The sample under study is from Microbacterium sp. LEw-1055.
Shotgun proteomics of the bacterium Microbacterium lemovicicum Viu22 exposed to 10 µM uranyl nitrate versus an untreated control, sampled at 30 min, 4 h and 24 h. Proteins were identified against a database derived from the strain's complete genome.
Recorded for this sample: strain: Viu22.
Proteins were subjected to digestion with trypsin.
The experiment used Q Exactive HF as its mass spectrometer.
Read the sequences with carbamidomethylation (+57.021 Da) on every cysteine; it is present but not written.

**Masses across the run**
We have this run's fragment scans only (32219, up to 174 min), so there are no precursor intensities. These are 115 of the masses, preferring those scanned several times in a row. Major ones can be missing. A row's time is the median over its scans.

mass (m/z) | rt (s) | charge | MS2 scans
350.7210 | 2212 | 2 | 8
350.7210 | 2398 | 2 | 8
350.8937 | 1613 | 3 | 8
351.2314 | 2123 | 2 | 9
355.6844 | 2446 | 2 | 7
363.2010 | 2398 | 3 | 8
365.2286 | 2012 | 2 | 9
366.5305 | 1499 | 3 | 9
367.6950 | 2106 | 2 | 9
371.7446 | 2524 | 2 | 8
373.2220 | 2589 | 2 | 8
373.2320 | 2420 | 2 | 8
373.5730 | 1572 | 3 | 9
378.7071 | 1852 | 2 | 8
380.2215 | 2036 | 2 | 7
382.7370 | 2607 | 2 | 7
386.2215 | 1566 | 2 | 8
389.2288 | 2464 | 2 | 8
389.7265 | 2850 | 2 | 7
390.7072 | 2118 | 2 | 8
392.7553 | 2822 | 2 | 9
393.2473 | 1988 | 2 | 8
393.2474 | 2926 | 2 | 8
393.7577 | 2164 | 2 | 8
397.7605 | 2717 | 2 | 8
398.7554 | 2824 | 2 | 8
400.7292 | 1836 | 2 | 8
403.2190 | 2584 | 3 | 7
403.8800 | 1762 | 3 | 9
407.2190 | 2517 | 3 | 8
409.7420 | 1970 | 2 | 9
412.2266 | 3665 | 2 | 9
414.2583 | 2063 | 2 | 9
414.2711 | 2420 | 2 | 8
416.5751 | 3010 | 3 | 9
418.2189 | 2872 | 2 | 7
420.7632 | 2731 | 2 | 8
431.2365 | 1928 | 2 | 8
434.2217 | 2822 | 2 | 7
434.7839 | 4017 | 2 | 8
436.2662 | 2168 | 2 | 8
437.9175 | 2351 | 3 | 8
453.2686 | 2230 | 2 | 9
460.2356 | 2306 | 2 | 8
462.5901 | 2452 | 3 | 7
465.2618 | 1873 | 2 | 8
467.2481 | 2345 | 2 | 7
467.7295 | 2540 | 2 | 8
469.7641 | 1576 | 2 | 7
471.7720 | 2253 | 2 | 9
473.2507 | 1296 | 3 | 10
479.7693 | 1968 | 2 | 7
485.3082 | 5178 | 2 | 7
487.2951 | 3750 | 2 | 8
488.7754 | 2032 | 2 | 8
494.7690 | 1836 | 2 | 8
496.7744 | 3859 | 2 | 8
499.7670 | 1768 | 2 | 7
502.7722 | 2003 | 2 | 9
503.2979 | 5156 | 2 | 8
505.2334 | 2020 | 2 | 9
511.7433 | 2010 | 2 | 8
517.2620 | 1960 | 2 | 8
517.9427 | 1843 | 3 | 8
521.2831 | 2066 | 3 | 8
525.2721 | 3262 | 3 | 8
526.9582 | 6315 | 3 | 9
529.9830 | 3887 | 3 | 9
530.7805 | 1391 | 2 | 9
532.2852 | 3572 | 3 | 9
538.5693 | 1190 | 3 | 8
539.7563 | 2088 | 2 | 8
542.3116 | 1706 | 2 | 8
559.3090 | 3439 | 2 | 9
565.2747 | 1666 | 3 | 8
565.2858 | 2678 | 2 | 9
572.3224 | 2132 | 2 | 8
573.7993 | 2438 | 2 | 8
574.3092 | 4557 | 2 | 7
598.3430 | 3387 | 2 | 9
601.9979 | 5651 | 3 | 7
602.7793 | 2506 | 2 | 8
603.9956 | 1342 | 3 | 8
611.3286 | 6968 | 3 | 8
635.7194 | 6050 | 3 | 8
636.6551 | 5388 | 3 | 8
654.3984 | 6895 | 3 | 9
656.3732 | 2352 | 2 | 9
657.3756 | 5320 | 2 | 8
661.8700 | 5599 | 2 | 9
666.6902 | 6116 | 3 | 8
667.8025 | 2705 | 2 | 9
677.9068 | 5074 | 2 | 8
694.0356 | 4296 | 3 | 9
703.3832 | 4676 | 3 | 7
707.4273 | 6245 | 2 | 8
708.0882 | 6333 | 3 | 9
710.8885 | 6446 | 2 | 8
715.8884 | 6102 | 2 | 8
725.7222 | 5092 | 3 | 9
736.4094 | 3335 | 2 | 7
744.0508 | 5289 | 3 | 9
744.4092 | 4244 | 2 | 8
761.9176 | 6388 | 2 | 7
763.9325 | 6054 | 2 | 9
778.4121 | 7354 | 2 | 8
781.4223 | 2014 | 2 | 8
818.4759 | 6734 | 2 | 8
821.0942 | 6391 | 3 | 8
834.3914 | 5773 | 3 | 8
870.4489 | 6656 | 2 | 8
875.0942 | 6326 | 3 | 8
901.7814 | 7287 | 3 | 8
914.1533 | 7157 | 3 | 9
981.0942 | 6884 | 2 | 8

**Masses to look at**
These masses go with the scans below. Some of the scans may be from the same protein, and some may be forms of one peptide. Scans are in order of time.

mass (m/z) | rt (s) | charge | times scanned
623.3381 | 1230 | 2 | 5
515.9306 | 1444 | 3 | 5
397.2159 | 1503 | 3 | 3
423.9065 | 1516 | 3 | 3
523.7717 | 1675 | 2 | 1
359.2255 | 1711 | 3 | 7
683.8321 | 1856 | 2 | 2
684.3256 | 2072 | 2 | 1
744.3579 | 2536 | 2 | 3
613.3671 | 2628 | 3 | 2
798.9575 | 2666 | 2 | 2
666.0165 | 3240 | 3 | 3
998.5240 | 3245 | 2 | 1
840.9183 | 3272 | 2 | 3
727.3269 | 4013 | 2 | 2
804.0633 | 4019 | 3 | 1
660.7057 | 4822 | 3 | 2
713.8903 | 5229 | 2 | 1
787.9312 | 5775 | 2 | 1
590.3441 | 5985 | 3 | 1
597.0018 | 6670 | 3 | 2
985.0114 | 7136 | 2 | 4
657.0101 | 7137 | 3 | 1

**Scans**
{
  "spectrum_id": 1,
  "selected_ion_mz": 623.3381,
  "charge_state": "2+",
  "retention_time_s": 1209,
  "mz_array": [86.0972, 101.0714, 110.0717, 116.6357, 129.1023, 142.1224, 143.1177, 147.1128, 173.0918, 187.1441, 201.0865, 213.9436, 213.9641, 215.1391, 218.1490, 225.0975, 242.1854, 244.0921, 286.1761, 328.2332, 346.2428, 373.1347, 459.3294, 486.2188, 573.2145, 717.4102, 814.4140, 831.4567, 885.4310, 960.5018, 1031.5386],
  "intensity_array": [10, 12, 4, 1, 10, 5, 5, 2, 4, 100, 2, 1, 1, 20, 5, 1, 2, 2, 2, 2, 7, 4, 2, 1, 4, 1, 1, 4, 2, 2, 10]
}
Best hit: TIAENEELKAK, probability 99%
From: Cell wall synthesis protein Wag31 (RSA3_08850, A0A147F7U2, Microbacterium testaceum)
Ion assignments:
y1 147.1128
y2 218.1490
y3 346.2428
y4 459.3294
y6 717.4102
y7 831.4567
y8 960.5018
y9 1031.5386
b2 215.1391
b3 286.1761
y1-H2O 129.1023
y3-H2O 328.2332
a2 187.1441
AE-CO internal 173.0918
AE internal 201.0865
LK internal 242.1854
EN internal 244.0921
ENE internal 373.1347
NEEL internal 486.2188
immonium L/I 86.0972

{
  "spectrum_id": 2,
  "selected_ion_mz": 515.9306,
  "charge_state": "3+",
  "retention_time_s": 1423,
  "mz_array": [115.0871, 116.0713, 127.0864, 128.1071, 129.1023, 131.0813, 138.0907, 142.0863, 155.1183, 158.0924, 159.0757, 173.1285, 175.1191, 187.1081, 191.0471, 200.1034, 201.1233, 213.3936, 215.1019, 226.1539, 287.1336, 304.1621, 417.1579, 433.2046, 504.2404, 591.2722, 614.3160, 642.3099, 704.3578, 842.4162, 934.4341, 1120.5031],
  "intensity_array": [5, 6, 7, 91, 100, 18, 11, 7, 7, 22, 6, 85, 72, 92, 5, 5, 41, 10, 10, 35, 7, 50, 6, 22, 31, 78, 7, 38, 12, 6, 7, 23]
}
Best hit: VTPKGETELSAEER, probability 99%
From: DNA-directed RNA polymerase subunit beta (rpoB, A0A4Y3QKB9, Microbacterium testaceum)
Ion assignments:
y1 175.1191
y2 304.1621
y3 433.2046
y4 504.2404
y5 591.2722
y6 704.3578
y8 934.4341
y10 1120.5031
b2 201.1233
b8 842.4162
y1-NH3 158.0924
y2-NH3 287.1336
a2 173.1285
SA-CO internal 131.0813
SA internal 159.0757
PK internal 226.1539
GETE internal 417.1579
PKGETE internal 642.3099

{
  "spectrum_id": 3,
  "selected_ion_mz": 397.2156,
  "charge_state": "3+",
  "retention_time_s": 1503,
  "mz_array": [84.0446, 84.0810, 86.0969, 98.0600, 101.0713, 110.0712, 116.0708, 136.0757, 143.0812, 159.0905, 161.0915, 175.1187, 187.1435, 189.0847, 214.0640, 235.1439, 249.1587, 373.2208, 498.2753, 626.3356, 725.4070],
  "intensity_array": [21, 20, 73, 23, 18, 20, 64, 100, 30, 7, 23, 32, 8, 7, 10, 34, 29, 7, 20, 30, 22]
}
Best hit: STLYVQSHVR, probability 99%
From: Tryptophan--tRNA ligase (trpS, A0AAJ5VDB3, Microbacterium maritypicum)
Ion assignments:
y1 175.1187
y4 498.2753
y5 626.3356
y6 725.4070
b2 189.0847
a2 161.0915
immonium Q-NH3 84.0446
immonium L/I 86.0969
immonium Q 101.0713
immonium H 110.0712
immonium Y 136.0757

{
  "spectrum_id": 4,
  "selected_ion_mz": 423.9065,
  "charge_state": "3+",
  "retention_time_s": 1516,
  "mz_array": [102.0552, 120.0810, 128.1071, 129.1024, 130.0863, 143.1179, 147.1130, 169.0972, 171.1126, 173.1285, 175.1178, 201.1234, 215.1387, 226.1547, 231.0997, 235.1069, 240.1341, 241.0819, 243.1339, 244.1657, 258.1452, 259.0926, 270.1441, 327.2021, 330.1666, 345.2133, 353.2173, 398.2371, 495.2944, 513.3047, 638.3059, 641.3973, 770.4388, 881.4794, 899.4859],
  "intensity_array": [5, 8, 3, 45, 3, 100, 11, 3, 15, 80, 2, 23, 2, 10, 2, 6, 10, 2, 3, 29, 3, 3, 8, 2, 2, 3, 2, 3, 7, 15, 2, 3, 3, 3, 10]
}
Best hit: AVSLEEKPATPK, probability 99%
Ion assignments:
y1 147.1130
y2 244.1657
y3 345.2133
y5 513.3047
y6 641.3973
y7 770.4388
y8 899.4859
b2 171.1126
b3 258.1452
y1-H2O 129.1024
y1-NH3 130.0863
y2-H2O 226.1547
y3-H2O 327.2021
y4-H2O 398.2371
y5-H2O 495.2944
y8-H2O 881.4794
b3-H2O 240.1341
b4-H2O 353.2173
a2 143.1179
PA internal 169.0972
SL-CO internal 173.1285
SL internal 201.1234
LE-CO internal 215.1387
EE-CO internal 231.0997
EE-H2O internal 241.0819
LE internal 243.1339
EE internal 259.0926
PAT internal 270.1441
SLE internal 330.1666
immonium E 102.0552

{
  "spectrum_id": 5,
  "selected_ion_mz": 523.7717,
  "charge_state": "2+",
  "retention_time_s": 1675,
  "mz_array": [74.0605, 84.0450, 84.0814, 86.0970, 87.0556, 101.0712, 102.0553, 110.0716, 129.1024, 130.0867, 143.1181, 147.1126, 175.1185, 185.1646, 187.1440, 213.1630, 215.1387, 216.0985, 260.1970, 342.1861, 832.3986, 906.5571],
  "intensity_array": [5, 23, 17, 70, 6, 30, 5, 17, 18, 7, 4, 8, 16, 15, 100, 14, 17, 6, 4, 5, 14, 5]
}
Compared with scan 1, the neutral mass is about 199.13 Da lighter. Shared peaks include that scan's b2 and y1. Shifted by that mass: scan 1's y4 to 260.1970 (y2 here), y9 to 832.3986 (y7 here).
Best hit: TIAENEELK, probability 90%
From: Cell wall synthesis protein Wag31 (RSA3_08850, A0A147F7U2, Microbacterium testaceum)
Ion assignments:
y1 147.1126
y2 260.1970
y7 832.3986
b2 215.1387
y1-H2O 129.1024
y1-NH3 130.0867
a1 74.0605
a2 187.1440
immonium E-H2O 84.0450
immonium K-NH3 84.0814
immonium L/I 86.0970
immonium N 87.0556
immonium E 102.0553

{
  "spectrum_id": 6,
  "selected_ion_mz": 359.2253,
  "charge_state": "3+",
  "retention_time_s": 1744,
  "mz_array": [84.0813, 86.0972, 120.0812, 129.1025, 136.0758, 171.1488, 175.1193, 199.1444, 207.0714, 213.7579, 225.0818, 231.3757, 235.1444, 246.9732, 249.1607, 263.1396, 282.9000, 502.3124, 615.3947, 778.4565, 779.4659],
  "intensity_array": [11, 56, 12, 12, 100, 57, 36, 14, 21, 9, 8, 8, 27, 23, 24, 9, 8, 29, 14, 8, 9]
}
Best hit: VVVYIAQKR, probability 99%
From: DNA-directed RNA polymerase subunit beta (rpoB, A0A4Y3QKB9, Microbacterium testaceum)
Ion assignments:
y1 175.1193
y4 502.3124
y5 615.3947
y6 778.4565
b2 199.1444
a2 171.1488
VY-CO internal 235.1444
VY internal 263.1396
immonium K-NH3 84.0813
immonium L/I 86.0972
immonium Y 136.0758

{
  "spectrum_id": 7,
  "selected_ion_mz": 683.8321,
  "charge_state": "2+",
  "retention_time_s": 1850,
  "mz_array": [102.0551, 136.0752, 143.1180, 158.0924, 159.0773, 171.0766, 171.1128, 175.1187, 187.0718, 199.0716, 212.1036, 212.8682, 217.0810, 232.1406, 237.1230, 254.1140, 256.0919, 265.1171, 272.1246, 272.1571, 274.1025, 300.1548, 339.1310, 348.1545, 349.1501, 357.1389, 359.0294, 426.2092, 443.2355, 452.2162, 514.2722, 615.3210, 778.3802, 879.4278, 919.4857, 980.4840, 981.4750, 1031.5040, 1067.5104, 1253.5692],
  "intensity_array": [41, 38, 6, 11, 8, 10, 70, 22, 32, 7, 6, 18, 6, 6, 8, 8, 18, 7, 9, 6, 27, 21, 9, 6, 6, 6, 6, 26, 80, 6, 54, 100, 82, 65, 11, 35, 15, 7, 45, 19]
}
Best hit: IGESTTYTAPNGR, probability 99%
Ion assignments:
y1 175.1187
y2 232.1406
y4 443.2355
y5 514.2722
y6 615.3210
y7 778.3802
y8 879.4278
y9 980.4840
y10 1067.5104
y12 1253.5692
b2 171.1128
b3 300.1548
y1-NH3 158.0924
y4-NH3 426.2092
a2 143.1180
a3 272.1571
GE-CO internal 159.0773
GE internal 187.0718
ES-H2O internal 199.0716
PN internal 212.1036
ES internal 217.0810
TY-CO internal 237.1230
GES-H2O internal 256.0919
TY internal 265.1171
GES internal 274.1025
immonium E 102.0551
immonium Y 136.0752

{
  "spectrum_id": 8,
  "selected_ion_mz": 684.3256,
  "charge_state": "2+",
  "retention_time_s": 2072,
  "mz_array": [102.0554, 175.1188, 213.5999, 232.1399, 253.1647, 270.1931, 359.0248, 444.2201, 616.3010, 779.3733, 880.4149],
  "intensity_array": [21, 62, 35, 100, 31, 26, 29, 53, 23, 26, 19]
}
Compared with scan 7, the neutral mass is about 0.99 Da heavier. Recurring here: scan 7's y1 and y2. Moved by the same mass: that scan's y4 to 444.2201, y6 to 616.3010, y7 to 779.3733, y8 to 880.4149.
Best hit: IGESTTYTAPN(deam)GR, probability 99%
Ion assignments:
y1 175.1188
y2 232.1399
y4 444.2201
y6 616.3010
y7 779.3733
y8 880.4149
immonium E 102.0554

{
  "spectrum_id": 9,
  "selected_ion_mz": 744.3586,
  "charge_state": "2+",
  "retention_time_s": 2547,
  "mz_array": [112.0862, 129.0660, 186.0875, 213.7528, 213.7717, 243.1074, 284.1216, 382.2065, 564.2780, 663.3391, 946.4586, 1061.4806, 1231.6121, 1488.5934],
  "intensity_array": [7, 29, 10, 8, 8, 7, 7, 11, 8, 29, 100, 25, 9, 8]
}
Best hit: AGQGLDPADVTSSNR, probability 90%
Ion assignments:
y5 564.2780
y6 663.3391
y9 946.4586
y10 1061.4806
y12 1231.6121
b2 129.0660
GQ internal 186.0875
GQG internal 243.1074
immonium R-NH3 112.0862

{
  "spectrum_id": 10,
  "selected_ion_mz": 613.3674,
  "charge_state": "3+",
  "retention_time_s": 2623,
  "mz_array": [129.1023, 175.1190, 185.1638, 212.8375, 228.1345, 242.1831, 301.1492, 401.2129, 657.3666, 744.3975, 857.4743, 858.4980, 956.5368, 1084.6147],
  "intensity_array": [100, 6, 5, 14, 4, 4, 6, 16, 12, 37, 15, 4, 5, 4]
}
Best hit: IKKGDLVQVISGAKPER, probability 98%
From: Large ribosomal subunit protein uL24 (rplX, A0A2K2XRT7, Microbacterium testaceum)
Ion assignments:
y1 175.1190
y3 401.2129
y6 657.3666
y7 744.3975
y8 857.4743
y9 956.5368
y10 1084.6147
b2 242.1831
VQ internal 228.1345
KGD internal 301.1492

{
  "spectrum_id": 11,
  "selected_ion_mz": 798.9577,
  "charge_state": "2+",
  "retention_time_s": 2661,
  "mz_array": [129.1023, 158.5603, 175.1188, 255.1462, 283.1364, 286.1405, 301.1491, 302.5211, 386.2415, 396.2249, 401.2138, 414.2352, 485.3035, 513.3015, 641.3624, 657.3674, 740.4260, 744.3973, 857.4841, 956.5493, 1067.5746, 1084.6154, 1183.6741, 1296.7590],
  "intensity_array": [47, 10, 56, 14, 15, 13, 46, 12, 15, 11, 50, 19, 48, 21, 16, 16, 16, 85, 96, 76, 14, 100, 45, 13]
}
Relative to scan 10, the neutral mass is about 241.18 Da lighter. Recurring here: that scan's y1, y3, y6, y7, y8, y9 and y10.
Best hit: KGDLVQVISGAKPER, probability 99%
From: Large ribosomal subunit protein uL24 (rplX, A0A2K2XRT7, Microbacterium testaceum)
Ion assignments:
y1 175.1188
y3 401.2138
y6 657.3674
y7 744.3973
y8 857.4841
y9 956.5493
y10 1084.6154
y11 1183.6741
y12 1296.7590
b3 301.1491
b4 414.2352
b5 513.3015
b6 641.3624
b7 740.4260
y10-NH3 1067.5746
b3-H2O 283.1364
b4-H2O 396.2249
a4 386.2415
a5 485.3035
GDL internal 286.1405

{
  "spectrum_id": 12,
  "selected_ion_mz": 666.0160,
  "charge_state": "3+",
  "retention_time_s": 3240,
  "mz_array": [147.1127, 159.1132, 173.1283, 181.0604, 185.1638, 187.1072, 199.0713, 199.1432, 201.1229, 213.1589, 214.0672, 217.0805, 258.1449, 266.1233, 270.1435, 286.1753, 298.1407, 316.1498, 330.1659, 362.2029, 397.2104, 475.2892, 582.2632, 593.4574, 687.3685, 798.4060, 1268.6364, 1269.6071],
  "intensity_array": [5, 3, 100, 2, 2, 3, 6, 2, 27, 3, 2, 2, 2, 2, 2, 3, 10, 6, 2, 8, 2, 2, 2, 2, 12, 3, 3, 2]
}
Best hit: TVESVVLSTQHQPDISQK, probability 90%
Ion assignments:
y1 147.1127
y3 362.2029
y4 475.2892
y6 687.3685
y11 1268.6364
b2 201.1229
b3 330.1659
y2-NH3 258.1449
y7-NH3 798.4060
a2 173.1283
SV-CO internal 159.1132
VL-CO internal 185.1638
SV internal 187.1072
ES-H2O internal 199.0713
VV internal 199.1432
VL internal 213.1589
ES internal 217.0805
QH internal 266.1233
SVV internal 286.1753
VES-H2O internal 298.1407
VES internal 316.1498

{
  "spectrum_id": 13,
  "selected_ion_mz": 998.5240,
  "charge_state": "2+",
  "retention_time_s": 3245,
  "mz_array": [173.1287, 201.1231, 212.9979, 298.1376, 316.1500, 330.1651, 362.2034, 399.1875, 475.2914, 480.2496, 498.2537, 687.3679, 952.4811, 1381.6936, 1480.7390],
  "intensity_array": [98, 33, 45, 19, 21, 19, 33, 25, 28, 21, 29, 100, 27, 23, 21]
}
Same neutral mass as scan 12, at another charge and at about the same time. The peaks in common include scan 12's b2, b3, y3, y4 and y6.
Best hit: TVESVVLSTQHQPDISQK, probability 90%
Ion assignments:
y3 362.2034
y4 475.2914
y6 687.3679
y8 952.4811
y12 1381.6936
b2 201.1231
b3 330.1651
b4-H2O 399.1875
b5-H2O 498.2537
a2 173.1287
VES-H2O internal 298.1376
VES internal 316.1500

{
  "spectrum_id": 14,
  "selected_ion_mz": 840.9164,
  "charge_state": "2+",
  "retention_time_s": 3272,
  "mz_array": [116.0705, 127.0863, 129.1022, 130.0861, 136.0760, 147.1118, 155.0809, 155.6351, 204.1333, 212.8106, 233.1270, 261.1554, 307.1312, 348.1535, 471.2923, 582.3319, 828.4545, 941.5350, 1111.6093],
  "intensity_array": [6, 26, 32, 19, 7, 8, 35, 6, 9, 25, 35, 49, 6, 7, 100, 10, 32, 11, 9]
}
Best hit: STGPYSM(ox)ITQQPLGGK, probability 90%
From: DNA-directed RNA polymerase subunit beta (rpoB, A0A4Y3QKB9, Microbacterium testaceum)
Ion assignments:
y1 147.1118
y2 204.1333
y3 261.1554
y5 471.2923
y8 828.4545
y9 941.5350
y1-H2O 129.1022
y1-NH3 130.0861
y6-NH3 582.3319
y11-CH4SO 1111.6093
GP-CO internal 127.0863
GP internal 155.0809
PYS internal 348.1535
immonium Y 136.0760

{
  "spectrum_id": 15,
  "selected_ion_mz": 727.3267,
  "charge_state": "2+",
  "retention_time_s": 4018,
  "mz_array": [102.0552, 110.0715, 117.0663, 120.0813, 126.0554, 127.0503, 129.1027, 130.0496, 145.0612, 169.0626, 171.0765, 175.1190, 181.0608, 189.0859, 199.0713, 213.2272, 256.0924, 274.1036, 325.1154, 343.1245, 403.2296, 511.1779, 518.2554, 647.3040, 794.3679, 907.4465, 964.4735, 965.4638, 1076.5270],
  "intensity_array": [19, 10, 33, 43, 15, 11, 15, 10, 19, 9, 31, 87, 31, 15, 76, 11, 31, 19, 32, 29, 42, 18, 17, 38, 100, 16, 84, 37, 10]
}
Best hit: ESGSEGLFEDVER, probability 99%
Ion assignments:
y1 175.1190
y3 403.2296
y4 518.2554
y5 647.3040
y6 794.3679
y7 907.4465
y8 964.4735
b3 274.1036
b2-H2O 199.0713
b3-H2O 256.0924
b4-H2O 343.1245
a1 102.0552
a2 189.0859
SG-CO internal 117.0663
SG-H2O internal 127.0503
SG internal 145.0612
immonium F 120.0813

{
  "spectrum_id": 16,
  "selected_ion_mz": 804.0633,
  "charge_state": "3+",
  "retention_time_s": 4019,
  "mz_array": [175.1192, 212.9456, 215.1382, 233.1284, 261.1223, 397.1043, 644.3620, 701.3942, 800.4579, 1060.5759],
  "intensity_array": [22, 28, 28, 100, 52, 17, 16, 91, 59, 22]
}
Best hit: LEADQRFDTDGTPYVGPGTTIR selected as M+1, probability 60%
Ion assignments:
y1 175.1192
y6 644.3620
y7 701.3942
y8 800.4579
y10 1060.5759
a2 215.1382
PY-CO internal 233.1284
PY internal 261.1223

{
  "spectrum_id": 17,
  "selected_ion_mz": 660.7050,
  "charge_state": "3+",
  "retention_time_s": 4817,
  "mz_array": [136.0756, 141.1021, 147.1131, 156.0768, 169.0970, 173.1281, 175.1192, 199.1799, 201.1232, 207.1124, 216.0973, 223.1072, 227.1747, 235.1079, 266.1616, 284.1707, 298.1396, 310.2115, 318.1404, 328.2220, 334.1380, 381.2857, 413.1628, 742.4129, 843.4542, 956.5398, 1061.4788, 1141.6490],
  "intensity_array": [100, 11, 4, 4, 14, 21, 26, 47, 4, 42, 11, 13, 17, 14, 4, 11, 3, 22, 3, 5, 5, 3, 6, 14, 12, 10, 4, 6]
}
Best hit: LLTVPAEDGKLTPELIDR, probability 90%
Ion assignments:
y1 175.1192
y6 742.4129
y7 843.4542
y8 956.5398
y10 1141.6490
b2 227.1747
b3 328.2220
b3-H2O 310.2115
a2 199.1799
PAE internal 298.1396
PAED internal 413.1628

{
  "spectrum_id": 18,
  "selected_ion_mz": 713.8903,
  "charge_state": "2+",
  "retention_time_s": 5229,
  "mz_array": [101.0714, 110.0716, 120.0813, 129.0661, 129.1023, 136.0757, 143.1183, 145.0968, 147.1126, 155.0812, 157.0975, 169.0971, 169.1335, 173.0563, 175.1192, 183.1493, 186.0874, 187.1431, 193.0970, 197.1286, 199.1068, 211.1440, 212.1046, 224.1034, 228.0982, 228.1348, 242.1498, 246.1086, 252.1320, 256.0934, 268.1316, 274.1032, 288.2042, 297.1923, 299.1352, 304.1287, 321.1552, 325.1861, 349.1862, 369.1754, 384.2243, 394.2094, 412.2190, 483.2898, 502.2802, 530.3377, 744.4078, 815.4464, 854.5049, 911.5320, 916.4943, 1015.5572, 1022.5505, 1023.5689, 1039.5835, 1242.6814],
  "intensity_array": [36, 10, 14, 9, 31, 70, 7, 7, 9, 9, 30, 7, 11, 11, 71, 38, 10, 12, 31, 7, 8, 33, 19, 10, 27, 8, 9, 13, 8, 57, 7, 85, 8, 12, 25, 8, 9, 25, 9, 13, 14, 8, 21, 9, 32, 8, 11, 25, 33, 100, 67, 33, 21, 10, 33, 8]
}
Best hit: SPGGLVTALEPVMR, probability 99%
From: Uncharacterized protein (MTE01_19940, A0A4Y3QM80, Microbacterium testaceum)
Ion assignments:
y1 175.1192
y4 502.2802
y6 744.4078
y7 815.4464
y8 916.4943
y9 1015.5572
y12 1242.6814
b4 299.1352
b5 412.2190
b11 1022.5505
b3-H2O 224.1034
b5-H2O 394.2094
a2 157.0975
a5 384.2243
PGG internal 212.1046
GGL internal 228.1348
PGGL internal 325.1861
Probably mixed in: DGTLQGPNLELLR (2+), giving b2 173.0563, b3 274.1032, y2 288.2042, y7 854.5049, y8 911.5320, y9 1039.5835

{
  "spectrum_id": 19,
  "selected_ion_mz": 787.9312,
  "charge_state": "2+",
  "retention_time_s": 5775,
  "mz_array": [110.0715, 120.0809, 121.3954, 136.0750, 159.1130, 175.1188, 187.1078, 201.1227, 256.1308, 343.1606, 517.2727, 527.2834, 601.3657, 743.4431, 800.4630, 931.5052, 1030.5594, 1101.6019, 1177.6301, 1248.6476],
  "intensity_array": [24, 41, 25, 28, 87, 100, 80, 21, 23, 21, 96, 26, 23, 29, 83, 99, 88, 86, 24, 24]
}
Best hit: SVSSLAVMGLLPSSAR, probability 99%
Ion assignments:
y1 175.1188
y5 517.2727
y7 743.4431
y8 800.4630
y9 931.5052
y10 1030.5594
y11 1101.6019
b2 187.1078
b3-H2O 256.1308
b4-H2O 343.1606
b6-H2O 527.2834
a2 159.1130
SL internal 201.1227

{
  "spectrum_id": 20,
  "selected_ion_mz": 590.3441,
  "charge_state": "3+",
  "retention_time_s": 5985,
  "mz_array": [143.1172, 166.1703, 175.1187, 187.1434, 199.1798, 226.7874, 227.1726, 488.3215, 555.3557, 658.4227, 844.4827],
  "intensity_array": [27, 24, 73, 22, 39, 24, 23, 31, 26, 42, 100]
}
Best hit: LLAEQVGTIGEGLTLVR, probability 90%
Ion assignments:
y1 175.1187
y4 488.3215
y6 658.4227
y8 844.4827
b2 227.1726
a2 199.1798

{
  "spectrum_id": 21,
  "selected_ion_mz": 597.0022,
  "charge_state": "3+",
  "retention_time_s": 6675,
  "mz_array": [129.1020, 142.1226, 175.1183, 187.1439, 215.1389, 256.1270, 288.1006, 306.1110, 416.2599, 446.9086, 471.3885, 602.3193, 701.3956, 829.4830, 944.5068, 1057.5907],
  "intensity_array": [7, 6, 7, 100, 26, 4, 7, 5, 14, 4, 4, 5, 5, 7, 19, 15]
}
Best hit: TLVSSMIIDKVADALGR, probability 99%
Ion assignments:
y1 175.1183
y4 416.2599
y6 602.3193
y7 701.3956
y8 829.4830
y9 944.5068
y10 1057.5907
b2 215.1389
a2 187.1439
SSM-H2O internal 288.1006
SSM internal 306.1110

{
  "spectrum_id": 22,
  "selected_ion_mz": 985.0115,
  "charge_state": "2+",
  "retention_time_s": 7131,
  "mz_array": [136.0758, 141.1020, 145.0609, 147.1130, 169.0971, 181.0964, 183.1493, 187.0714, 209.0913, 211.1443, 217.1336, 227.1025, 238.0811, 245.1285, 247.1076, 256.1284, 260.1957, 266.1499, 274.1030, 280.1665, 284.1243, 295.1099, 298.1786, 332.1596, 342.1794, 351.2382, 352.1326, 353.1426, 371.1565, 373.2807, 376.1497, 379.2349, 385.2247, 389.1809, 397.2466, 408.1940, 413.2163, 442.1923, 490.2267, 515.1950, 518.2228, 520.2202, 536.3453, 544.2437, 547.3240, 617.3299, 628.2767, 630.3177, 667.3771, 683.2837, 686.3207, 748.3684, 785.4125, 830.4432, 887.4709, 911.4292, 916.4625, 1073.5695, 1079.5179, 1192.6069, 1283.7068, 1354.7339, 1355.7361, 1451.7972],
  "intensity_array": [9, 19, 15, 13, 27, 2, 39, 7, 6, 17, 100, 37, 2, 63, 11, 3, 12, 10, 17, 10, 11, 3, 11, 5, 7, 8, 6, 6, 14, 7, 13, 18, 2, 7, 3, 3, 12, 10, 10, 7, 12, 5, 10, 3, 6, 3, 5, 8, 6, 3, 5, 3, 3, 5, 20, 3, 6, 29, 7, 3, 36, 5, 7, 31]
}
Best hit: SGEPFPAPISVGYMYILK, probability 99%
From: DNA-directed RNA polymerase subunit beta (rpoB, A0A4Y3QKB9, Microbacterium testaceum)
Ion assignments:
y1 147.1130
y2 260.1957
y3 373.2807
y4 536.3453
y5 667.3771
y6 830.4432
y7 887.4709
y9 1073.5695
y11 1283.7068
y12 1354.7339
y13 1451.7972
b2 145.0609
b3 274.1030
b4 371.1565
b5 518.2228
b7 686.3207
b4-H2O 353.1426
a5 490.2267
PAP internal 266.1499
PIS-H2O internal 280.1665
GEP internal 284.1243
PIS internal 298.1786
PFP internal 342.1794
GYM internal 352.1326
PAPI internal 379.2349
PISV internal 397.2466
MYI internal 408.1940
PFPA internal 413.2163
GYMY internal 515.1950
PISVGY internal 617.3299
immonium Y 136.0758
y12 13C 1355.7361

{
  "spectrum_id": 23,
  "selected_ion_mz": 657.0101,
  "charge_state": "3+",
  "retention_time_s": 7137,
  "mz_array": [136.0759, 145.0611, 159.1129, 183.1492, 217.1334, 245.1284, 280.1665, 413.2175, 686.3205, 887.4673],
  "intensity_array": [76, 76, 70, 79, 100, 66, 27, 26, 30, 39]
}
The same neutral mass as scan 22, in a different charge state and at about the same time. Shared peaks include that scan's b2, b7 and y7.
Best hit: SGEPFPAPISVGYMYILK, probability 60%
From: DNA-directed RNA polymerase subunit beta (rpoB, A0A4Y3QKB9, Microbacterium testaceum), if the peptide is right
Ion assignments:
y7 887.4673
b2 145.0611
b7 686.3205
PFPA internal 413.2175
immonium Y 136.0759

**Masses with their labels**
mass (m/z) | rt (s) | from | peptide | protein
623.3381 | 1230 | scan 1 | TIAENEELKAK | Cell wall synthesis protein Wag31 (A0A147F7U2)
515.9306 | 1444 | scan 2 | VTPKGETELSAEER | rpoB
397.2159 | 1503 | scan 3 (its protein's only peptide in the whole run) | STLYVQSHVR | trpS (rests on one peptide)
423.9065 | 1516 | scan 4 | AVSLEEKPATPK | -
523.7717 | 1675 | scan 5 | TIAENEELK | Cell wall synthesis protein Wag31 (A0A147F7U2)
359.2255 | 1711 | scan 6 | VVVYIAQKR | rpoB
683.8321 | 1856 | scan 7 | IGESTTYTAPNGR | -
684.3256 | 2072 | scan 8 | IGESTTYTAPN(deam)GR | -
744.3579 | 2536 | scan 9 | AGQGLDPADVTSSNR | -
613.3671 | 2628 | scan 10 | IKKGDLVQVISGAKPER | rplX
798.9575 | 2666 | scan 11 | KGDLVQVISGAKPER | rplX
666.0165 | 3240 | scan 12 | TVESVVLSTQHQPDISQK | -
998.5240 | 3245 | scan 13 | TVESVVLSTQHQPDISQK | -
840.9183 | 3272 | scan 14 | STGPYSM(ox)ITQQPLGGK | rpoB
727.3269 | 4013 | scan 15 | ESGSEGLFEDVER | -
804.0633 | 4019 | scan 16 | LEADQRFDTDGTPYVGPGTTIR selected as M+1 (uncertain) | -
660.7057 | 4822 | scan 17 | LLTVPAEDGKLTPELIDR | -
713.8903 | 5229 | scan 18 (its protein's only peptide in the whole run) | SPGGLVTALEPVMR | Uncharacterized protein (A0A4Y3QM80) (rests on one peptide)
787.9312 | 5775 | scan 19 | SVSSLAVMGLLPSSAR | -
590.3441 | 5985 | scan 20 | LLAEQVGTIGEGLTLVR | -
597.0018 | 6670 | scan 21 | TLVSSMIIDKVADALGR | -
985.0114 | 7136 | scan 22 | SGEPFPAPISVGYMYILK | rpoB
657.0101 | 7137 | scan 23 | SGEPFPAPISVGYMYILK (uncertain) | rpoB, if the peptide is right

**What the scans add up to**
- Scans 1 and 5: 2 peptides of Cell wall synthesis protein Wag31 (RSA3_08850, A0A147F7U2, Microbacterium testaceum). These scans cover residues 41-51 of its 206 residues.
- Scans 2, 6, 14 and 22: 4 peptides of DNA-directed RNA polymerase subunit beta (rpoB, A0A4Y3QKB9, Microbacterium testaceum). These scans cover residues 796-809, 860-868, 1003-1020 and 1033-1048 of its 1165 residues. Scan 23 may belong here too.
- Scans 10 and 11: 2 peptides of Large ribosomal subunit protein uL24 (rplX, A0A2K2XRT7, Microbacterium testaceum). These scans cover residues 4-20 of its 119 residues.